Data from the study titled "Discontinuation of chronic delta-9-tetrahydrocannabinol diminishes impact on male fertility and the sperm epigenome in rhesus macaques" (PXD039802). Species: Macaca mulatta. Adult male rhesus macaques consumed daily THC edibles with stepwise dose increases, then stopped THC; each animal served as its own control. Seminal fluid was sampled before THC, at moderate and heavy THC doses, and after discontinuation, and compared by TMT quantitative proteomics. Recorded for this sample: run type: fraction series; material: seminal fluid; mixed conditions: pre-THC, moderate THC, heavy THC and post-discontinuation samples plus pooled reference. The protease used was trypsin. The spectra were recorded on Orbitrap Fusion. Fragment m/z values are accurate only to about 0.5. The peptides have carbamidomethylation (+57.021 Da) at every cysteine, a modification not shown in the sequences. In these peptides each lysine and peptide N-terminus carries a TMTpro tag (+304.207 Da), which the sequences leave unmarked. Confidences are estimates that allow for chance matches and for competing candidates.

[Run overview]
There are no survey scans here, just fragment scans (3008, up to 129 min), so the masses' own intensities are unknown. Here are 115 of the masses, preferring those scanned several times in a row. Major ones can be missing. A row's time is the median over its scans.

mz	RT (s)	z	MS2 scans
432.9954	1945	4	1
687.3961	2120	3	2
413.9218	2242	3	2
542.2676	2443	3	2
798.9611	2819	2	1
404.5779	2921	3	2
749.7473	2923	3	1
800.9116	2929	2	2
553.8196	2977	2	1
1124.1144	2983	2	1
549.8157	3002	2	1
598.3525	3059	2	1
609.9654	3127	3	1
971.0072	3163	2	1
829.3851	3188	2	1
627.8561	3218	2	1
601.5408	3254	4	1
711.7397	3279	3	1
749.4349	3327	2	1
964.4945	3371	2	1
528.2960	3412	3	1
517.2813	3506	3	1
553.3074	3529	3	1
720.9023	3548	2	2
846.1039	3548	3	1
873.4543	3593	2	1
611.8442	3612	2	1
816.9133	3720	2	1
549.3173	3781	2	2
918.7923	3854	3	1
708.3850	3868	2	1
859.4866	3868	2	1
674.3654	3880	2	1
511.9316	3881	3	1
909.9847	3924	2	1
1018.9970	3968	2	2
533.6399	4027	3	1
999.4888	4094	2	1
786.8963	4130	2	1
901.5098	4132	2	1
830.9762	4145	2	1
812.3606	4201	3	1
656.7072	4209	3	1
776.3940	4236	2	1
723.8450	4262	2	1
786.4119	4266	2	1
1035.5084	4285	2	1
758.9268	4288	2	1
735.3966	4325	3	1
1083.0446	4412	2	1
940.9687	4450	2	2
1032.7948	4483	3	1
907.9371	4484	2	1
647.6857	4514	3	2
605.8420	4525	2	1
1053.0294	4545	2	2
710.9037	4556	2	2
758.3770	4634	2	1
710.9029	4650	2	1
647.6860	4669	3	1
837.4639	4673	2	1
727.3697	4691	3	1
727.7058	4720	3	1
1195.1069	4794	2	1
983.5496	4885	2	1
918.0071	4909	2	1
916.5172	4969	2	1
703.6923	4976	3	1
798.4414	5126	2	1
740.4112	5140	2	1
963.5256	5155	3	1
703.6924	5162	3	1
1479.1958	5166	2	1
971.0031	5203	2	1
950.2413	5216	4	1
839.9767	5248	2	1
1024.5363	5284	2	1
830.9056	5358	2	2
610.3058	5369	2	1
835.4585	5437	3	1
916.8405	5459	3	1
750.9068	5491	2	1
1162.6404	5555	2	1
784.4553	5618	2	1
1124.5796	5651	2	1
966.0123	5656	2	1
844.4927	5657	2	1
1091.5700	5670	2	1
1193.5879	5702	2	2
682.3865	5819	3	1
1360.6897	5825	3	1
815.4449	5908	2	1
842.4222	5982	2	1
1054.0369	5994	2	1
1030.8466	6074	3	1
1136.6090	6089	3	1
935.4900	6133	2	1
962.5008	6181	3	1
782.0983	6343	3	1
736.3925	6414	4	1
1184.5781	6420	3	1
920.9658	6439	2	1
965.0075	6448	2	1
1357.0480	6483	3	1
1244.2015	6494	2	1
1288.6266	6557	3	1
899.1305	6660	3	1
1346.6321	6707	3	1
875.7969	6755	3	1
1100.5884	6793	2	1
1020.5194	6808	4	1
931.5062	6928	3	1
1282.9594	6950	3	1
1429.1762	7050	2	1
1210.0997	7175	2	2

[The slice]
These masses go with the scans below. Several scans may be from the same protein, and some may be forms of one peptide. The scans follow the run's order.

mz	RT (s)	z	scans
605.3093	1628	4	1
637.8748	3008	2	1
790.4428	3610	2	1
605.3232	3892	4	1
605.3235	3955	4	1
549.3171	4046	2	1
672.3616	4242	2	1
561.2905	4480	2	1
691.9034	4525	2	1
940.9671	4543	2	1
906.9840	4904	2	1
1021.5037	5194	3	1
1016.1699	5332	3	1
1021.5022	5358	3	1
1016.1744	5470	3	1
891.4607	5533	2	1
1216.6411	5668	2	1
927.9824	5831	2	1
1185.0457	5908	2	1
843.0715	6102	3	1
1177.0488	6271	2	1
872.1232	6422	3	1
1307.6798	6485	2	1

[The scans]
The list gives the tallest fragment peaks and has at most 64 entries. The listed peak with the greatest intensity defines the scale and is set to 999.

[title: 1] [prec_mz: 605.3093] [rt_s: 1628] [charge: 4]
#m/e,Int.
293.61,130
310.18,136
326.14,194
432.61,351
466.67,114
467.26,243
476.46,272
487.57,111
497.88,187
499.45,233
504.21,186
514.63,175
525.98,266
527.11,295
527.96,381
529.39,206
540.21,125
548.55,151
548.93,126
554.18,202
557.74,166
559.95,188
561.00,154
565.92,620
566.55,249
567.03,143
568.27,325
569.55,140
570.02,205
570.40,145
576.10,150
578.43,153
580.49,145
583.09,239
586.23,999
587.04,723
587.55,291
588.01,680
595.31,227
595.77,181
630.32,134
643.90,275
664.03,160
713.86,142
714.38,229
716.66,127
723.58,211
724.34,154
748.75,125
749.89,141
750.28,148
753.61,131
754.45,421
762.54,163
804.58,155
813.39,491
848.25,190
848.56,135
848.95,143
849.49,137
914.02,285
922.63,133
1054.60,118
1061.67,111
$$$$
Labelled peaks:
586.23,y5
813.39,b13++
432.61,y3
723.58,y6
848.95,b14++
713.86,b11++
922.63,y8
Best match: QQGASRPGPQNAQAHPGCPR
Match probability: 0.99
From: Lysosomal alpha-glucosidase (GAA, F7AD90)

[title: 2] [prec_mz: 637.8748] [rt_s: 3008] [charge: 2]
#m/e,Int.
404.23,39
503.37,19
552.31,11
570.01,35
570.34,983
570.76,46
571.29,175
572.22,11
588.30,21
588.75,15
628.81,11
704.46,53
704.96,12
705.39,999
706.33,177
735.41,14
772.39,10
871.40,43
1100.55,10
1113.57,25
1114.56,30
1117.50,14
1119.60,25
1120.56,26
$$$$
Labelled peaks:
705.39,b4
570.34,y5
706.33,b4 13C
871.40,y8
404.23,b1
1100.55,b8
Best match: VVSDPQGIR
Match probability: 0.99
From: Lysozyme C (LYZ, P30201)

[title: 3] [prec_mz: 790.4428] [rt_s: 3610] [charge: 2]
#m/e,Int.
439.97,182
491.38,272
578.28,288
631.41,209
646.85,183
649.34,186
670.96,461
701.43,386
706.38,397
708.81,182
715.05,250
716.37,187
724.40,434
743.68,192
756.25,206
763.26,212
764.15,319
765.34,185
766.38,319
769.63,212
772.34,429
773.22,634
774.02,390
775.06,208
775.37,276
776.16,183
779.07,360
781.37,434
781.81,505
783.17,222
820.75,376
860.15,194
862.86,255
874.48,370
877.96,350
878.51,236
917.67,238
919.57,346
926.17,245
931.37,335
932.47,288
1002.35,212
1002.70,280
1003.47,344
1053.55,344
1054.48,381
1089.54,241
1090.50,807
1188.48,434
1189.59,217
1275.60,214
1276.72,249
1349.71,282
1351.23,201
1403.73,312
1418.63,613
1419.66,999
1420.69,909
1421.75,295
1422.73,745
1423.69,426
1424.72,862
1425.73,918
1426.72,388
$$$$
Labelled peaks:
781.81,precursor-H2O++
1188.48,y12
706.38,b5
874.48,y8
1053.55,b8
931.37,y9
578.28,b3
1002.70,y10
775.37,b6-H2O
491.38,b2
1089.54,y11
1189.59,y12 13C
631.41,b4-H2O
649.34,b4
Best match: SVSAGSPYPAIAR
Match probability: 0.99
From: Complement C4-B preproprotein (C4B, H9YW54)

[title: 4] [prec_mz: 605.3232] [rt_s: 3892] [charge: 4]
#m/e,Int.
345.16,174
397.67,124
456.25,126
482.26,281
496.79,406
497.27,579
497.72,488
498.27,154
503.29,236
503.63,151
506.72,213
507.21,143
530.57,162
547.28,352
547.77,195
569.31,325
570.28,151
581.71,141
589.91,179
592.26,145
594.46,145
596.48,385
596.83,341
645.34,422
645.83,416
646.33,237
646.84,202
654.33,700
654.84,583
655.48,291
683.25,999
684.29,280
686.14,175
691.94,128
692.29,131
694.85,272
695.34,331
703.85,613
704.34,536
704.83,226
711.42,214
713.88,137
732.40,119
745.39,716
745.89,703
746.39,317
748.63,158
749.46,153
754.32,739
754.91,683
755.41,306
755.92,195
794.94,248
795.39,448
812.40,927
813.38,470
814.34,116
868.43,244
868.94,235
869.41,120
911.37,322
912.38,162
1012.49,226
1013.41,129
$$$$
Labelled peaks:
683.25,y6
812.40,y7
754.32,b11++
654.33,b9++
703.85,b10++
813.38,y7 13C
496.79,b6++
569.31,y5
911.37,y8
482.26,y4
684.29,y6 13C
868.43,b13++
1012.49,y9
506.72,y9++
345.16,y3
912.38,y8 13C
570.28,y5 13C
592.26,b2
713.88,y13++
1013.41,y9 13C
456.25,y8++
Best match: MRPSTDTITVTVENSHGLR
Match probability: 0.99
From: Complement C4-B preproprotein (C4B, H9YW54)

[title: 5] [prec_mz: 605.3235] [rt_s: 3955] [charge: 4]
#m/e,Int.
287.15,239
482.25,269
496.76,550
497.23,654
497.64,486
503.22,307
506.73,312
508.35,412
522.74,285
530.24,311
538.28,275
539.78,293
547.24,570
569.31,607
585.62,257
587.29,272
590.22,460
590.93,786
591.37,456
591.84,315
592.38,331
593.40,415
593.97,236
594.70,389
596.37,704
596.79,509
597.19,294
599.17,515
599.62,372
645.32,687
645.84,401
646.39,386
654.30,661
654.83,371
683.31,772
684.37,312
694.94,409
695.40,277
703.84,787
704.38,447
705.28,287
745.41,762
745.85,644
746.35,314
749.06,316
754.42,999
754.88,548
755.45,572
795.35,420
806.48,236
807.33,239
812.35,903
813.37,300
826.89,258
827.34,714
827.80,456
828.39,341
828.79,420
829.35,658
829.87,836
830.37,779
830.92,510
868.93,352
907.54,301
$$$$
The same precursor as scan 4. The peaks in common include scan 4's b9++, b10++, b11++, y4, y5, y6, y7 and y9++.
Labelled peaks:
754.42,b11++
812.35,y7
703.84,b10++
683.31,y6
654.30,b9++
569.31,y5
506.73,y9++
684.37,y6 13C
813.37,y7 13C
482.25,y4
Best match: MRPSTDTITVTVENSHGLR
Match probability: 0.99
From: Complement C4-B preproprotein (C4B, H9YW54)

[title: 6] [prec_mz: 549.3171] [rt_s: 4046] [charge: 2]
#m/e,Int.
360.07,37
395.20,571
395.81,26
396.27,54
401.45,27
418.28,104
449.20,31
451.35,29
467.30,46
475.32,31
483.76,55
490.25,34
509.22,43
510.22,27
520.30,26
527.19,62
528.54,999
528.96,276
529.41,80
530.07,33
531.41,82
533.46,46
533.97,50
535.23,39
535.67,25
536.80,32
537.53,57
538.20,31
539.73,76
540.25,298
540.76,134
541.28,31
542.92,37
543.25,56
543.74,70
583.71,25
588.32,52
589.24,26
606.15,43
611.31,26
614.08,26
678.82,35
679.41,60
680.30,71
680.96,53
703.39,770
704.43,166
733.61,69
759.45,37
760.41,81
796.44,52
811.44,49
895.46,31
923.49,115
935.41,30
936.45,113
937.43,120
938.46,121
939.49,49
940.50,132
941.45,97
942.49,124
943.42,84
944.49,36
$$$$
Labelled peaks:
703.39,b4
395.20,y3
540.25,precursor-H2O++
704.43,b4 13C
923.49,b6
418.28,b1
760.41,b5
680.30,y6
588.32,b3
475.32,b2
589.24,b3 13C
Best match: LGLDGYR
Match probability: 0.99
From: Lysozyme C (LYZ, P30201)

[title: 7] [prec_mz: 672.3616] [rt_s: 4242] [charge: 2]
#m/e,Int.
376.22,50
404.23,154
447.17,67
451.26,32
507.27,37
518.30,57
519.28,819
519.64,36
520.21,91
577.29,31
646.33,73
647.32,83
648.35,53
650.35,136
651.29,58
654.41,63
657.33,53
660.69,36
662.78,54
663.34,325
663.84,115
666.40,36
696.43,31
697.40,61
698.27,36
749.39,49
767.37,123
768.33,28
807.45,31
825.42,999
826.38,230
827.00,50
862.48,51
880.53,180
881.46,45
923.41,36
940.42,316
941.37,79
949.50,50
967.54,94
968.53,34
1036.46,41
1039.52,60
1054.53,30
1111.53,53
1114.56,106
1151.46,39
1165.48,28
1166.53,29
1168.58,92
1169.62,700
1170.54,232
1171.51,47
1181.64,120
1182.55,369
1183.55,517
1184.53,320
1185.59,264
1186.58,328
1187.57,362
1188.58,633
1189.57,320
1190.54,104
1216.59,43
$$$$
Labelled peaks:
825.42,y7
519.28,b2
1169.62,b8
663.34,precursor-H2O++
940.42,y8
1170.54,b8 13C
826.38,y7 13C
880.53,b5
404.23,b1
767.37,b4
967.54,b6
941.37,y8 13C
447.17,y4-NH3
862.48,b5-H2O
949.50,b6-H2O
376.22,a1
749.39,b4-H2O
881.46,b5 13C
1036.46,b7-H2O
666.40,b3
923.41,y8-NH3
968.53,b6 13C
577.29,y5
807.45,y7-H2O
1054.53,b7
768.33,b4 13C
Best match: VDFTLSSDR
Match probability: 0.99
From: Complement C4-B preproprotein (C4B, H9YW54)

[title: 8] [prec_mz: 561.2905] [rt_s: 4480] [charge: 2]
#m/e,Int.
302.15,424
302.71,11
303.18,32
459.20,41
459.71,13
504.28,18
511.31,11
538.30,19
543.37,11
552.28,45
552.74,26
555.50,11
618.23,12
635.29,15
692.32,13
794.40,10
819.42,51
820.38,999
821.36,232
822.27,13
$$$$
Labelled peaks:
820.38,b5
302.15,y2
821.36,b5 13C
552.28,precursor-H2O++
692.32,b4
Best match: AQMGQPW
Match probability: 0.95
From: Lysosomal alpha-glucosidase (GAA, F7AD90)

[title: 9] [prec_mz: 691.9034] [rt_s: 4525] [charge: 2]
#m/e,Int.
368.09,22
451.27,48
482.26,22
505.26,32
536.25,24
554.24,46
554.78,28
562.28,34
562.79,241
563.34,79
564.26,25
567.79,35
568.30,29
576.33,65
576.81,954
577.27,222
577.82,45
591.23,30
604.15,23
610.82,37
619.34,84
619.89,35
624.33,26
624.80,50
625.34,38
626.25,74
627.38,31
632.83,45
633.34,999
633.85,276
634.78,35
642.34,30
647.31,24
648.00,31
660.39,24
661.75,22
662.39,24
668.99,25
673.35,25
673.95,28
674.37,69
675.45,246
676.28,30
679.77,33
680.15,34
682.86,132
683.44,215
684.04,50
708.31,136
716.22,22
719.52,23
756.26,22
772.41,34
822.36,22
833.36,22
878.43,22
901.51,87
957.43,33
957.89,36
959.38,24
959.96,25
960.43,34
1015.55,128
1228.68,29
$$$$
Labelled peaks:
633.34,b9++
576.81,b8++
675.45,b4
708.31,y6
682.86,precursor-H2O++
1015.55,b7
901.51,b6
772.41,b5
562.28,b3
505.26,b2
676.28,b4 13C
482.26,y4
878.43,y8
Best match: SLGLPENHIV
Match probability: 0.99
From: Lipocalin 2 (LCN2, H9H4D4)

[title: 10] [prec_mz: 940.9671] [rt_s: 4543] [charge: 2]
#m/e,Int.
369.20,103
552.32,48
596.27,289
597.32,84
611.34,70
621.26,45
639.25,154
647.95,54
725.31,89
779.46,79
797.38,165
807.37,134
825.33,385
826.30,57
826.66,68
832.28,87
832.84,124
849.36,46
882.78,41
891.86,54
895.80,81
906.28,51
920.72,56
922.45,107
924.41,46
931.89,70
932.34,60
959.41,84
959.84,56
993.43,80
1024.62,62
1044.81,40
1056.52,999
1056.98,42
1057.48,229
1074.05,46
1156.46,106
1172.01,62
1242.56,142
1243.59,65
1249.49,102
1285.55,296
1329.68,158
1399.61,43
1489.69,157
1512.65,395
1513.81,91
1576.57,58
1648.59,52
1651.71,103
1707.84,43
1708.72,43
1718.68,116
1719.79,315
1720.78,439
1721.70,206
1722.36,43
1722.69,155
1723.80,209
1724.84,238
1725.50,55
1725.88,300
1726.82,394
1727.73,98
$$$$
Labelled peaks:
1056.52,y10
1512.65,b11
825.33,b4
1285.55,b8
596.27,y6
797.38,a4
1329.68,y12
1489.69,y13
639.25,b3
1242.56,y11
807.37,b4-H2O
922.45,b5
1156.46,b7
369.20,y3
1513.81,b11 13C
725.31,y7
959.41,y9
597.32,y6 13C
993.43,b6
611.34,a3
931.89,precursor-H2O++
1243.59,y11 13C
826.30,b4 13C
552.32,b2
621.26,b3-H2O
1399.61,b10
Best match: SCSWPAYEGGLPPR
Match probability: 0.99
From: Alpha-galactosidase (EGK_03105, G7N431)

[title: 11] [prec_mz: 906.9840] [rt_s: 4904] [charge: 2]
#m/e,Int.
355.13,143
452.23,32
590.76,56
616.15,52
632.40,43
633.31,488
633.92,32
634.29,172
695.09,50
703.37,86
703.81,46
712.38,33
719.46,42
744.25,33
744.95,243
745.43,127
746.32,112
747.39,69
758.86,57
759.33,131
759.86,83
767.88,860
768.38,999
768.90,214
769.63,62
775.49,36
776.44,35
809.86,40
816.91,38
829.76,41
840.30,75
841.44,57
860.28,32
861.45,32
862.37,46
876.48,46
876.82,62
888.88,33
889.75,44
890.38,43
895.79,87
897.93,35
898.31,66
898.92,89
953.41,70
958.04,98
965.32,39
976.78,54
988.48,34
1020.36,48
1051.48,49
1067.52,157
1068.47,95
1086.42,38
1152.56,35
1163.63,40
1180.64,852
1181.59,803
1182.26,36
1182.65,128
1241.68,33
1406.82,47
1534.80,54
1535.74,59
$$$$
Labelled peaks:
768.38,b11++
1180.64,b8
1181.59,b8 13C
633.31,y5
1067.52,b7
746.32,y6
898.92,precursor-NH3++
703.37,b10++
840.30,b5
953.41,b6
747.39,y6 13C
1535.74,b11 13C
1534.80,b11
616.15,y5-NH3
1163.63,b8-NH3
897.93,precursor-H2O++
860.28,y7
Best match: NHNGLLNLPQEPY
Match probability: 0.99
From: Lysosomal alpha-glucosidase (GAA, F7AD90)

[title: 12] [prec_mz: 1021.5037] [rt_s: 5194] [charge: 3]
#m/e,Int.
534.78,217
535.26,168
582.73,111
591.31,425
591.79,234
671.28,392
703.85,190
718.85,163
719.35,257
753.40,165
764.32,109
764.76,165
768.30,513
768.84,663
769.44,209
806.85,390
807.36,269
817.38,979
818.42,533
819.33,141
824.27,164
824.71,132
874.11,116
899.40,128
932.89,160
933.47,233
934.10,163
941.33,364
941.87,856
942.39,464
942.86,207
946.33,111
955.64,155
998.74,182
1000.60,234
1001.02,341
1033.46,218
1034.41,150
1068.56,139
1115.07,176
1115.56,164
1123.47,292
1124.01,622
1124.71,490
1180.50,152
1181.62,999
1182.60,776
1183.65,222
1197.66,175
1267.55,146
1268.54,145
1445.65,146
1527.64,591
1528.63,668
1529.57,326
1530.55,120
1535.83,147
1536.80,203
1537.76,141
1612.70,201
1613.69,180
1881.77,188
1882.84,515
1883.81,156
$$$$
Labelled peaks:
1181.62,b8
817.38,y7
1182.60,b8 13C
1528.63,y13 13C
768.84,b11++
1124.01,b17++
1527.64,y13
818.42,y7 13C
1882.84,b14
942.39,b14++
591.31,b8++
671.28,b3
941.33,y16++
1033.46,y9
534.78,b7++
703.85,b10++
1881.77,y16
764.76,y13++
1883.81,b14 13C
1180.50,y10
1034.41,y9 13C
1535.83,b11
1267.55,y11
1268.54,y11 13C
1068.56,b7
946.33,y8
Best match: NHN[Deamidated]GLLNLPQEPYSFSEPAQQAM[Oxidation]R
Match probability: 0.75
Next best: N[Deamidated]HNGLLNLPQEPYSFSEPAQQAM[Oxidation]R, 0.05
From: Lysosomal alpha-glucosidase (GAA, F7AD90), if the peptide is right

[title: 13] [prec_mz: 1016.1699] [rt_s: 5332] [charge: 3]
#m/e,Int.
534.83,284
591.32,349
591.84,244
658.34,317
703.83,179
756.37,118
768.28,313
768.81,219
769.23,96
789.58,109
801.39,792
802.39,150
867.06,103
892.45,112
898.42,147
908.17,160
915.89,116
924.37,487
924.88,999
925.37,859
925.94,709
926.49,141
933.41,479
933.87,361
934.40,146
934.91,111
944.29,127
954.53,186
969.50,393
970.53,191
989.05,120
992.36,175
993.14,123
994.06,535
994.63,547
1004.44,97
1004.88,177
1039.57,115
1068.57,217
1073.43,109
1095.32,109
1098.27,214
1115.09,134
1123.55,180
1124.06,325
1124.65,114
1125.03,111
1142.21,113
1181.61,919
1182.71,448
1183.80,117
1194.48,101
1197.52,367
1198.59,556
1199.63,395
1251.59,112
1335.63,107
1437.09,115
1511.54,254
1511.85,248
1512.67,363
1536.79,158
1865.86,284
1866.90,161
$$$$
Labelled peaks:
1181.61,b8
801.39,y7
1198.59,b19-H2O++
933.41,y16++
1182.71,b8 13C
591.32,b8++
1124.06,b17++
768.28,b11++
534.83,b7++
1865.86,y16
1511.54,y13
1068.57,b7
954.53,b6
703.83,b10++
1866.90,y16 13C
802.39,y7 13C
898.42,b13++
756.37,y13++
1437.09,b23++
1251.59,y11
1335.63,b21++
Best match: NHN[Deamidated]GLLNLPQEPYSFSEPAQQAMR
Match probability: 0.75
Next best: N[Deamidated]HNGLLNLPQEPYSFSEPAQQAMR, 0.05
From: Lysosomal alpha-glucosidase (GAA, F7AD90), if the peptide is right

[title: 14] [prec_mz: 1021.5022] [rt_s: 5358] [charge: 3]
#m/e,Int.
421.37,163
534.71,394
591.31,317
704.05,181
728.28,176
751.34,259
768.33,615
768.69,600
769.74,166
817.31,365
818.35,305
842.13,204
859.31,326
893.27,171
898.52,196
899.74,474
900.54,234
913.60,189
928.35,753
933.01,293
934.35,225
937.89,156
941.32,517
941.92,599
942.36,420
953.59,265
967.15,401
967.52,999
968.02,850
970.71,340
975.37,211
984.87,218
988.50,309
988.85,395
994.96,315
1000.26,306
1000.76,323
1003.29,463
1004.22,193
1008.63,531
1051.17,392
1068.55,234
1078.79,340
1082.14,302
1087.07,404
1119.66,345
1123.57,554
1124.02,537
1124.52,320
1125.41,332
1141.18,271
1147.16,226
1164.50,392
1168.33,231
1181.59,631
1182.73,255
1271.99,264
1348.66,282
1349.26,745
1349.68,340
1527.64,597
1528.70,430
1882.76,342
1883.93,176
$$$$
Labelled peaks:
1181.59,b8
768.33,b11++
1527.64,y13
1123.57,b17++
941.32,y16++
1528.70,y13 13C
534.71,b7++
817.31,y7
1882.76,b14
591.31,b8++
1271.99,b20++
1182.73,b8 13C
1068.55,b7
1168.33,y20++
898.52,b13++
704.05,b10++
1883.93,b14 13C
728.28,b4
893.27,y15++
421.37,b5++
Best match: NHN[Deamidated]GLLNLPQEPYSFSEPAQQAM[Oxidation]R
Match probability: 0.75
Next best: N[Deamidated]HNGLLNLPQEPYSFSEPAQQAM[Oxidation]R, 0.05; NHNGLLN[Deamidated]LPQEPYSFSEPAQQAM[Oxidation]R, 0.05
From: Lysosomal alpha-glucosidase (GAA, F7AD90)

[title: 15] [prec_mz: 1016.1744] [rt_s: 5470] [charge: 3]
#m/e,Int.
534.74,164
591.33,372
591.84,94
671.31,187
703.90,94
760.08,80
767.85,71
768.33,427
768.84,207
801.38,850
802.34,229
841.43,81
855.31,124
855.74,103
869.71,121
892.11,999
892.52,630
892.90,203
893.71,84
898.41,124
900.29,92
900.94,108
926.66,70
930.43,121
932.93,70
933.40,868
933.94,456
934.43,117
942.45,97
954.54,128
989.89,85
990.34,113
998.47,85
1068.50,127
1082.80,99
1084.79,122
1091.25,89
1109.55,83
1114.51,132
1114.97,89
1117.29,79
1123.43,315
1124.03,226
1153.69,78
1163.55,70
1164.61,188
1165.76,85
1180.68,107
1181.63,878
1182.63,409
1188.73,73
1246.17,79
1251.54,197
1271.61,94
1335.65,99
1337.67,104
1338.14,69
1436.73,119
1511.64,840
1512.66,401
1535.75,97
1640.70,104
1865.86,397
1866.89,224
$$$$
Labelled peaks:
1181.63,b8
933.40,y16++
801.38,y7
1511.64,y13
768.33,b11++
1182.63,b8 13C
1512.66,y13 13C
1865.86,y16
591.33,b8++
1123.43,b17++
802.34,y7 13C
1866.89,y16 13C
1251.54,y11
1164.61,y10 or b8-NH3
671.31,b3
534.74,b7++
1114.51,b17-H2O++
954.54,b6
1068.50,b7
898.41,b13++
930.43,y8
1436.73,b23++
990.34,y17++
1640.70,y14
1335.65,b21++
942.45,b14++
1535.75,b11
703.90,b10++
1271.61,b20++
841.43,b5
1246.17,y22++
1153.69,a8
1188.73,y21++
932.93,b14-H2O++
Best match: NHN[Deamidated]GLLNLPQEPYSFSEPAQQAMR
Match probability: 0.90
Next best: N[Deamidated]HNGLLNLPQEPYSFSEPAQQAMR, 0.05
From: Lysosomal alpha-glucosidase (GAA, F7AD90)

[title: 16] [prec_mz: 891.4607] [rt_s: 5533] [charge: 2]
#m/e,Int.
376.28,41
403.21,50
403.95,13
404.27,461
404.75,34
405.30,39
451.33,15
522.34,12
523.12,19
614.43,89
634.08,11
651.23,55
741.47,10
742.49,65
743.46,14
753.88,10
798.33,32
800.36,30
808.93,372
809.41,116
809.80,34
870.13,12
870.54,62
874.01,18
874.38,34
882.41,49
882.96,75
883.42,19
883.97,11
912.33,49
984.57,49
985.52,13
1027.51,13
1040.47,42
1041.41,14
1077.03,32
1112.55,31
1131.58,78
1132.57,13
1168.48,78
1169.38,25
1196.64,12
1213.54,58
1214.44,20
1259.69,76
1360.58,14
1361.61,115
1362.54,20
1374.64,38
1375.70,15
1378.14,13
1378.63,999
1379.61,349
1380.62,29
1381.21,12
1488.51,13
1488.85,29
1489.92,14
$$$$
Labelled peaks:
1378.63,y11
404.27,b1
1379.61,y11 13C
1361.61,y11-NH3
614.43,b3
1168.48,y9
1131.58,b7
1259.69,b8
742.49,b4
870.54,b5
651.23,y5
882.41,precursor-H2O++
912.33,y7
984.57,b6
1040.47,y8
376.28,a1
1374.64,b9
798.33,y6
1488.85,b10
1169.38,y9 13C
1362.54,y11-NH3 13C
1375.70,b9 13C
743.46,b4 13C
1041.41,y8 13C
1489.92,b10 13C
985.52,b6 13C
1132.57,b7 13C
Best match: VPLQQNFQDNQF
Match probability: 0.99
From: Lipocalin 2 (LCN2, H9H4D4)

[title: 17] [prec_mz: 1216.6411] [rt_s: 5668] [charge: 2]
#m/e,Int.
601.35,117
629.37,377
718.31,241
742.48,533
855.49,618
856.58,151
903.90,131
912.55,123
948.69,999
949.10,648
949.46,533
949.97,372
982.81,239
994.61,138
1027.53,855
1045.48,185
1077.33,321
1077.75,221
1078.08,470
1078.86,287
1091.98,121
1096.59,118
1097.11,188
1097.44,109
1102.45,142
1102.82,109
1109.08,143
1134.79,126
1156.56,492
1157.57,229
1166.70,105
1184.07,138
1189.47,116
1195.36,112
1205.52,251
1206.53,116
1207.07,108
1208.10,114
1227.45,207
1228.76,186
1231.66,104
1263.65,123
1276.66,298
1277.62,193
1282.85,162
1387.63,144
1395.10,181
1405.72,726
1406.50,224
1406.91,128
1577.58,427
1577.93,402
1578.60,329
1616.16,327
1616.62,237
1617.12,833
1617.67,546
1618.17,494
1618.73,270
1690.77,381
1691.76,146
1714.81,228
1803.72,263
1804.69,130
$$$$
Labelled peaks:
1027.53,b8
1405.72,y13
855.49,b6
742.48,b5
1156.56,b9
1577.58,y15
1690.77,y16
629.37,b4
1276.66,y12
1803.72,y17
1205.52,y11
718.31,y7
1157.57,b9 13C
1714.81,b14
1277.62,y12 13C
856.58,b6 13C
1691.76,y16 13C
1387.63,y13-H2O
1804.69,y17 13C
912.55,b7
601.35,a4
1206.53,y11 13C
Best match: PGGLLLGDEAPNFEANTTVGR
Match probability: 0.90
From: Peroxiredoxin-6 (PRDX6, F7F6H0)

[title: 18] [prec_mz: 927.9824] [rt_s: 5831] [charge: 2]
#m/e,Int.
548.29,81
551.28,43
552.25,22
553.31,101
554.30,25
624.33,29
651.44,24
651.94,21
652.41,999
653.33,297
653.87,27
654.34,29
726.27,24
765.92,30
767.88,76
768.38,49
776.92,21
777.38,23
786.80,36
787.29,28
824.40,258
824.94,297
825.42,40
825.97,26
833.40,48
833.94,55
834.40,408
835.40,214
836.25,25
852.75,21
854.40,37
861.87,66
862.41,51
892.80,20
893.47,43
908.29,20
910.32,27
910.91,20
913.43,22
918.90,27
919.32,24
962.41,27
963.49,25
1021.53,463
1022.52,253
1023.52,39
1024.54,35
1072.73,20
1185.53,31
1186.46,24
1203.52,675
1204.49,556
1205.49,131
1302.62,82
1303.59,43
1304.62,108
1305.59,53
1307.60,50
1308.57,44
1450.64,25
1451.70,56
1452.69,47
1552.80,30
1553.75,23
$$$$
Labelled peaks:
652.41,b3
1203.52,y12
1204.49,y12 13C
1021.53,b7
834.40,y8
653.33,b3 13C
1022.52,b7 13C
835.40,y8 13C
1304.62,b10
553.31,b2
1302.62,y13
1451.70,b11
1305.59,b10 13C
1452.69,b11 13C
551.28,y5
1303.59,y13 13C
893.47,b6
1185.53,y12-H2O
1552.80,b12
624.33,a3
918.90,precursor-H2O++
962.41,y9
554.30,b2 13C
1553.75,b12 13C
Best match: TFVPGSQPGEFTLGN
Match probability: 0.99
From: Lipocalin 2 (LCN2, H9H4D4)

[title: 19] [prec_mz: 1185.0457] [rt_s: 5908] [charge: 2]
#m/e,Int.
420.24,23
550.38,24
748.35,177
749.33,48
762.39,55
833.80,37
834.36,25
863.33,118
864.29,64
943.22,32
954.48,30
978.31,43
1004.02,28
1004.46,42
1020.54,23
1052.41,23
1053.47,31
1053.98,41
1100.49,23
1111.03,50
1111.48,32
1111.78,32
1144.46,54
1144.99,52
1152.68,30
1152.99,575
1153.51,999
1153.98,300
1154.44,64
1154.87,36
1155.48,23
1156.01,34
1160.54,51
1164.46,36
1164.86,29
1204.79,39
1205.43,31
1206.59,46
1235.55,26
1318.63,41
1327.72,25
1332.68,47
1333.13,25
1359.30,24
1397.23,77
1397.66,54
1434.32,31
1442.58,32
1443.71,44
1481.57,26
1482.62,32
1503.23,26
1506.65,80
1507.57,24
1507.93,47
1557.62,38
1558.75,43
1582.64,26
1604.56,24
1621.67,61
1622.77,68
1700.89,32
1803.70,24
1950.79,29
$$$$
Labelled peaks:
748.35,y6
863.33,y7
1506.65,b10
1622.77,b11 13C
864.29,y7 13C
1621.67,b11
749.33,y6 13C
978.31,y8
1318.63,y11
1164.46,b7
1205.43,y10
1950.79,b13-NH3
1582.64,y13
1481.57,y12
1507.57,b10 13C
420.24,b1
Best match: DM[Oxidation]GYTYLNIDDCWIGGR
Match probability: 0.90
From: Alpha-galactosidase (EGK_03105, G7N431)

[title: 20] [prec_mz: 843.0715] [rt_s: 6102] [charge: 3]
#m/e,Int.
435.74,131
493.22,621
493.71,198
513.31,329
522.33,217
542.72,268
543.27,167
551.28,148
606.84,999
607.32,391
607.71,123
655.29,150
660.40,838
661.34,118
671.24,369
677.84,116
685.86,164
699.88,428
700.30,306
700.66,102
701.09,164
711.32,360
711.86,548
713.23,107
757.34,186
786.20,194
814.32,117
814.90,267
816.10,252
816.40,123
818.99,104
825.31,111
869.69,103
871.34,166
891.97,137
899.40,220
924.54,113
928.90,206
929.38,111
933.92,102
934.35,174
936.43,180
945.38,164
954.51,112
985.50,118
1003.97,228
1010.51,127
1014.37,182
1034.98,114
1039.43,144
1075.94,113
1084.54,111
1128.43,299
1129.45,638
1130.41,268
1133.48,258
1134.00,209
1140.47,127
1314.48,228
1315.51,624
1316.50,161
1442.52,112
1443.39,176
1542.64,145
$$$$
Labelled peaks:
606.84,b8++
660.40,b3
1129.45,y9
1315.51,y10
493.22,b6++
699.88,b9++
671.24,y5
513.31,b2
542.72,b7++
1130.41,y9 13C
814.90,b11++
1133.48,b16++
899.40,y7
928.90,b13++
786.20,y6
757.34,b4 or b10++
1014.37,y8
934.35,y15++
871.34,b12++
1316.50,y10 13C
1542.64,y12
435.74,b5++
1010.51,b14++
661.34,b3 13C
985.50,b6
1075.94,b15++
1084.54,b7
Best match: AHFPLDVQWN[Deamidated]DLDYMDSR
Match probability: 0.85
Next best: AHFPLDVQ[Deamidated]WNDLDYMDSR, 0.10
From: Lysosomal alpha-glucosidase (GAA, F7AD90)

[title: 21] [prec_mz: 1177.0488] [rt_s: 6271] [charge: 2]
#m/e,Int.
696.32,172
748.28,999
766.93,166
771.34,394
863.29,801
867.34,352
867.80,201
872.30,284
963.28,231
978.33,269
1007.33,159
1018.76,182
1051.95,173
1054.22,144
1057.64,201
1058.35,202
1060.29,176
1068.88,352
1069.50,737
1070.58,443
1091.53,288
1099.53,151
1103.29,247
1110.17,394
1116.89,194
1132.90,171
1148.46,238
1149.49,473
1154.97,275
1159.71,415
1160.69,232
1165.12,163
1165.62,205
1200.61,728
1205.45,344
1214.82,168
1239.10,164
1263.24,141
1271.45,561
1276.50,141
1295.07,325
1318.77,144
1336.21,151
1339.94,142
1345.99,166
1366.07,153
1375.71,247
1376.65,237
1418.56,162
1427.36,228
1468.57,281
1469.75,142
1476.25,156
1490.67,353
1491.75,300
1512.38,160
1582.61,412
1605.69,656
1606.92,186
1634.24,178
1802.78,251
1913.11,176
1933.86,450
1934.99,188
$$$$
Against scan 19, this peptide measures about 15.99 Da lighter. The peaks in common include scan 19's y6, y7, y8, y10 and y13. Shifted by that mass: scan 19's b7 to 1148.46, b10 to 1490.67, b11 to 1605.69.
Labelled peaks:
748.28,y6
863.29,y7
1605.69,b11
1933.86,y16
1582.61,y13
771.34,b4
1490.67,b10
1205.45,y10
1491.75,b10 13C
1091.53,y9
872.30,b5
978.33,y8
1802.78,y15
1375.71,b9
1148.46,b7
1376.65,b9 13C
1934.99,y16 13C
1007.33,a6
Best match: DMGYTYLNIDDCWIGGR
Match probability: 0.99
From: Alpha-galactosidase (EGK_03105, G7N431)

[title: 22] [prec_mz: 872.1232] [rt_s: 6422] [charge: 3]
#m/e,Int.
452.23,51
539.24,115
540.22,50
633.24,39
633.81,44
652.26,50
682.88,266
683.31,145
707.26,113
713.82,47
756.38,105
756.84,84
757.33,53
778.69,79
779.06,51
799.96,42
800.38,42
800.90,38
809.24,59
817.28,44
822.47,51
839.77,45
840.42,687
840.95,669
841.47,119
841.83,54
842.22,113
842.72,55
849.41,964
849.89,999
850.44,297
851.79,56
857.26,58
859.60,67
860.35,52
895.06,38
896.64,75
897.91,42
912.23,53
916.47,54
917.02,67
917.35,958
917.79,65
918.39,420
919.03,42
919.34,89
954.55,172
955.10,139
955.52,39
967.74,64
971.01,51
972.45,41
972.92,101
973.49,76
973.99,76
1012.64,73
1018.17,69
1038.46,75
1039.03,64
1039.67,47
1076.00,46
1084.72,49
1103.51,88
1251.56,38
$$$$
Labelled peaks:
849.89,b13++
917.35,y8
840.42,b13-H2O++
682.88,b10++
954.55,b15++
707.26,y6
756.38,b11++
1103.51,y10
799.96,b12++
Best match: SLGLPENHIVFSVPIDQCIDG
Match probability: 0.99
From: Lipocalin 2 (LCN2, H9H4D4)

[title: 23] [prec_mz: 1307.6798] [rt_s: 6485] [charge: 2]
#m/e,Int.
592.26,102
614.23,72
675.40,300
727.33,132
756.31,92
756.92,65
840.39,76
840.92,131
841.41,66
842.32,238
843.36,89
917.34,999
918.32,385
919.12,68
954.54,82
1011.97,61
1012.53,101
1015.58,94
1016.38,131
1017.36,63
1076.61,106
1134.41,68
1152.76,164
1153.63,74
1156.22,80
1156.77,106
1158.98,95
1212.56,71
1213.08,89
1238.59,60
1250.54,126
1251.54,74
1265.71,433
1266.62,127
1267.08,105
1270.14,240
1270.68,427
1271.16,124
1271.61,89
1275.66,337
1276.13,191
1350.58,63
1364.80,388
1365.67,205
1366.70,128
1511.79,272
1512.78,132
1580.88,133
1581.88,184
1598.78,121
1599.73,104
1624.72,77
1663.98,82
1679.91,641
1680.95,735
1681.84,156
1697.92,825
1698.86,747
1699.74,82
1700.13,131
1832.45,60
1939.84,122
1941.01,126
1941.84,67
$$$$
Against scan 9, the neutral mass is about 1231.55 Da heavier. Shared peaks include that scan's b4 and b7. Shifted by that mass: scan 9's y6 to 1939.84 (y17 here).
Labelled peaks:
917.34,y8
1697.92,b13
1698.86,b13 13C
1680.95,b13-NH3
1679.91,b13-H2O
1265.71,b9
1364.80,b10
918.32,y8 13C
675.40,b4
1511.79,b11
1270.14,b20++
1365.67,b10 13C
1581.88,b12-NH3
1152.76,b8
1681.84,b13-NH3 13C
1580.88,b12-H2O
1512.78,b11 13C
1016.38,y9
1266.62,b9 13C
1250.54,y11
1941.01,y17 13C
1939.84,y17
1598.78,b12
1599.73,y14
592.26,y5
1015.58,b7
954.54,b15++
1156.22,b18++
1153.63,b8 13C
1251.54,y11 13C
1212.56,b19++
1017.36,y9 13C
1011.97,b16++
Best match: SLGLPENHIVFSVPIDQCIDG
Match probability: 0.99
From: Lipocalin 2 (LCN2, H9H4D4)

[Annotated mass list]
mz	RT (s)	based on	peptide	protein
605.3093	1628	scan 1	QQGASRPGPQNAQAHPGCPR	GAA
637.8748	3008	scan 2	VVSDPQGIR	LYZ
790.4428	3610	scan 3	SVSAGSPYPAIAR	C4B
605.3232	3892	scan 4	MRPSTDTITVTVENSHGLR	C4B
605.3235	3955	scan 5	MRPSTDTITVTVENSHGLR	C4B
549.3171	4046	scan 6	LGLDGYR	LYZ
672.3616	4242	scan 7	VDFTLSSDR	C4B
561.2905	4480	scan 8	AQMGQPW	GAA
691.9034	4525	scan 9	SLGLPENHIV	LCN2
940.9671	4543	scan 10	SCSWPAYEGGLPPR	Alpha-galactosidase (G7N431)
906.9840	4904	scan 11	NHNGLLNLPQEPY	GAA
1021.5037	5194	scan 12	NHN[Deamidated]GLLNLPQEPYSFSEPAQQAM[Oxidation]R (uncertain)	GAA, if the peptide is right
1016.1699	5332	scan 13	NHN[Deamidated]GLLNLPQEPYSFSEPAQQAMR (uncertain)	GAA, if the peptide is right
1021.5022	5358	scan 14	NHN[Deamidated]GLLNLPQEPYSFSEPAQQAM[Oxidation]R (site uncertain)	GAA
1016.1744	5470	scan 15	NHN[Deamidated]GLLNLPQEPYSFSEPAQQAMR (site uncertain)	GAA
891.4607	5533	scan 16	VPLQQNFQDNQF	LCN2
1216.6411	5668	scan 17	PGGLLLGDEAPNFEANTTVGR	PRDX6
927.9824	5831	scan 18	TFVPGSQPGEFTLGN	LCN2
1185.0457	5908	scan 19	DM[Oxidation]GYTYLNIDDCWIGGR	Alpha-galactosidase (G7N431)
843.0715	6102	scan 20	AHFPLDVQWN[Deamidated]DLDYMDSR (site uncertain)	GAA
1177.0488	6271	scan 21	DMGYTYLNIDDCWIGGR	Alpha-galactosidase (G7N431)
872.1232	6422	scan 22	SLGLPENHIVFSVPIDQCIDG	LCN2
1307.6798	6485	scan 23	SLGLPENHIVFSVPIDQCIDG	LCN2

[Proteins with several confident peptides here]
- Scans 1, 8, 11, 14, 15 and 20: 5 peptides of Lysosomal alpha-glucosidase (GAA, F7AD90). These scans cover residues 57-76, 120-126, 394-411 and 673-696 of its 952 residues. Scans 12 and 13 may belong here too.
- Scans 2 and 6: 2 peptides of Lysozyme C (LYZ, P30201). These scans cover residues 33-39 and 117-125 of its 148 residues.
- Scans 3, 4, 5 and 7: 3 peptides of Complement C4-B preproprotein (C4B, H9YW54). These scans cover residues 72-80, 167-185 and 447-459 of its 1744 residues.
- Scans 9, 16, 18, 22 and 23: 4 peptides of Lipocalin 2 (LCN2, H9H4D4). These scans cover residues 75-86, 141-155 and 217-237 of its 237 residues.
- Scans 10, 19 and 21: 2 peptides of Alpha-galactosidase (EGK_03105, G7N431). These scans cover residues 69-85 and 195-208 of its 420 residues.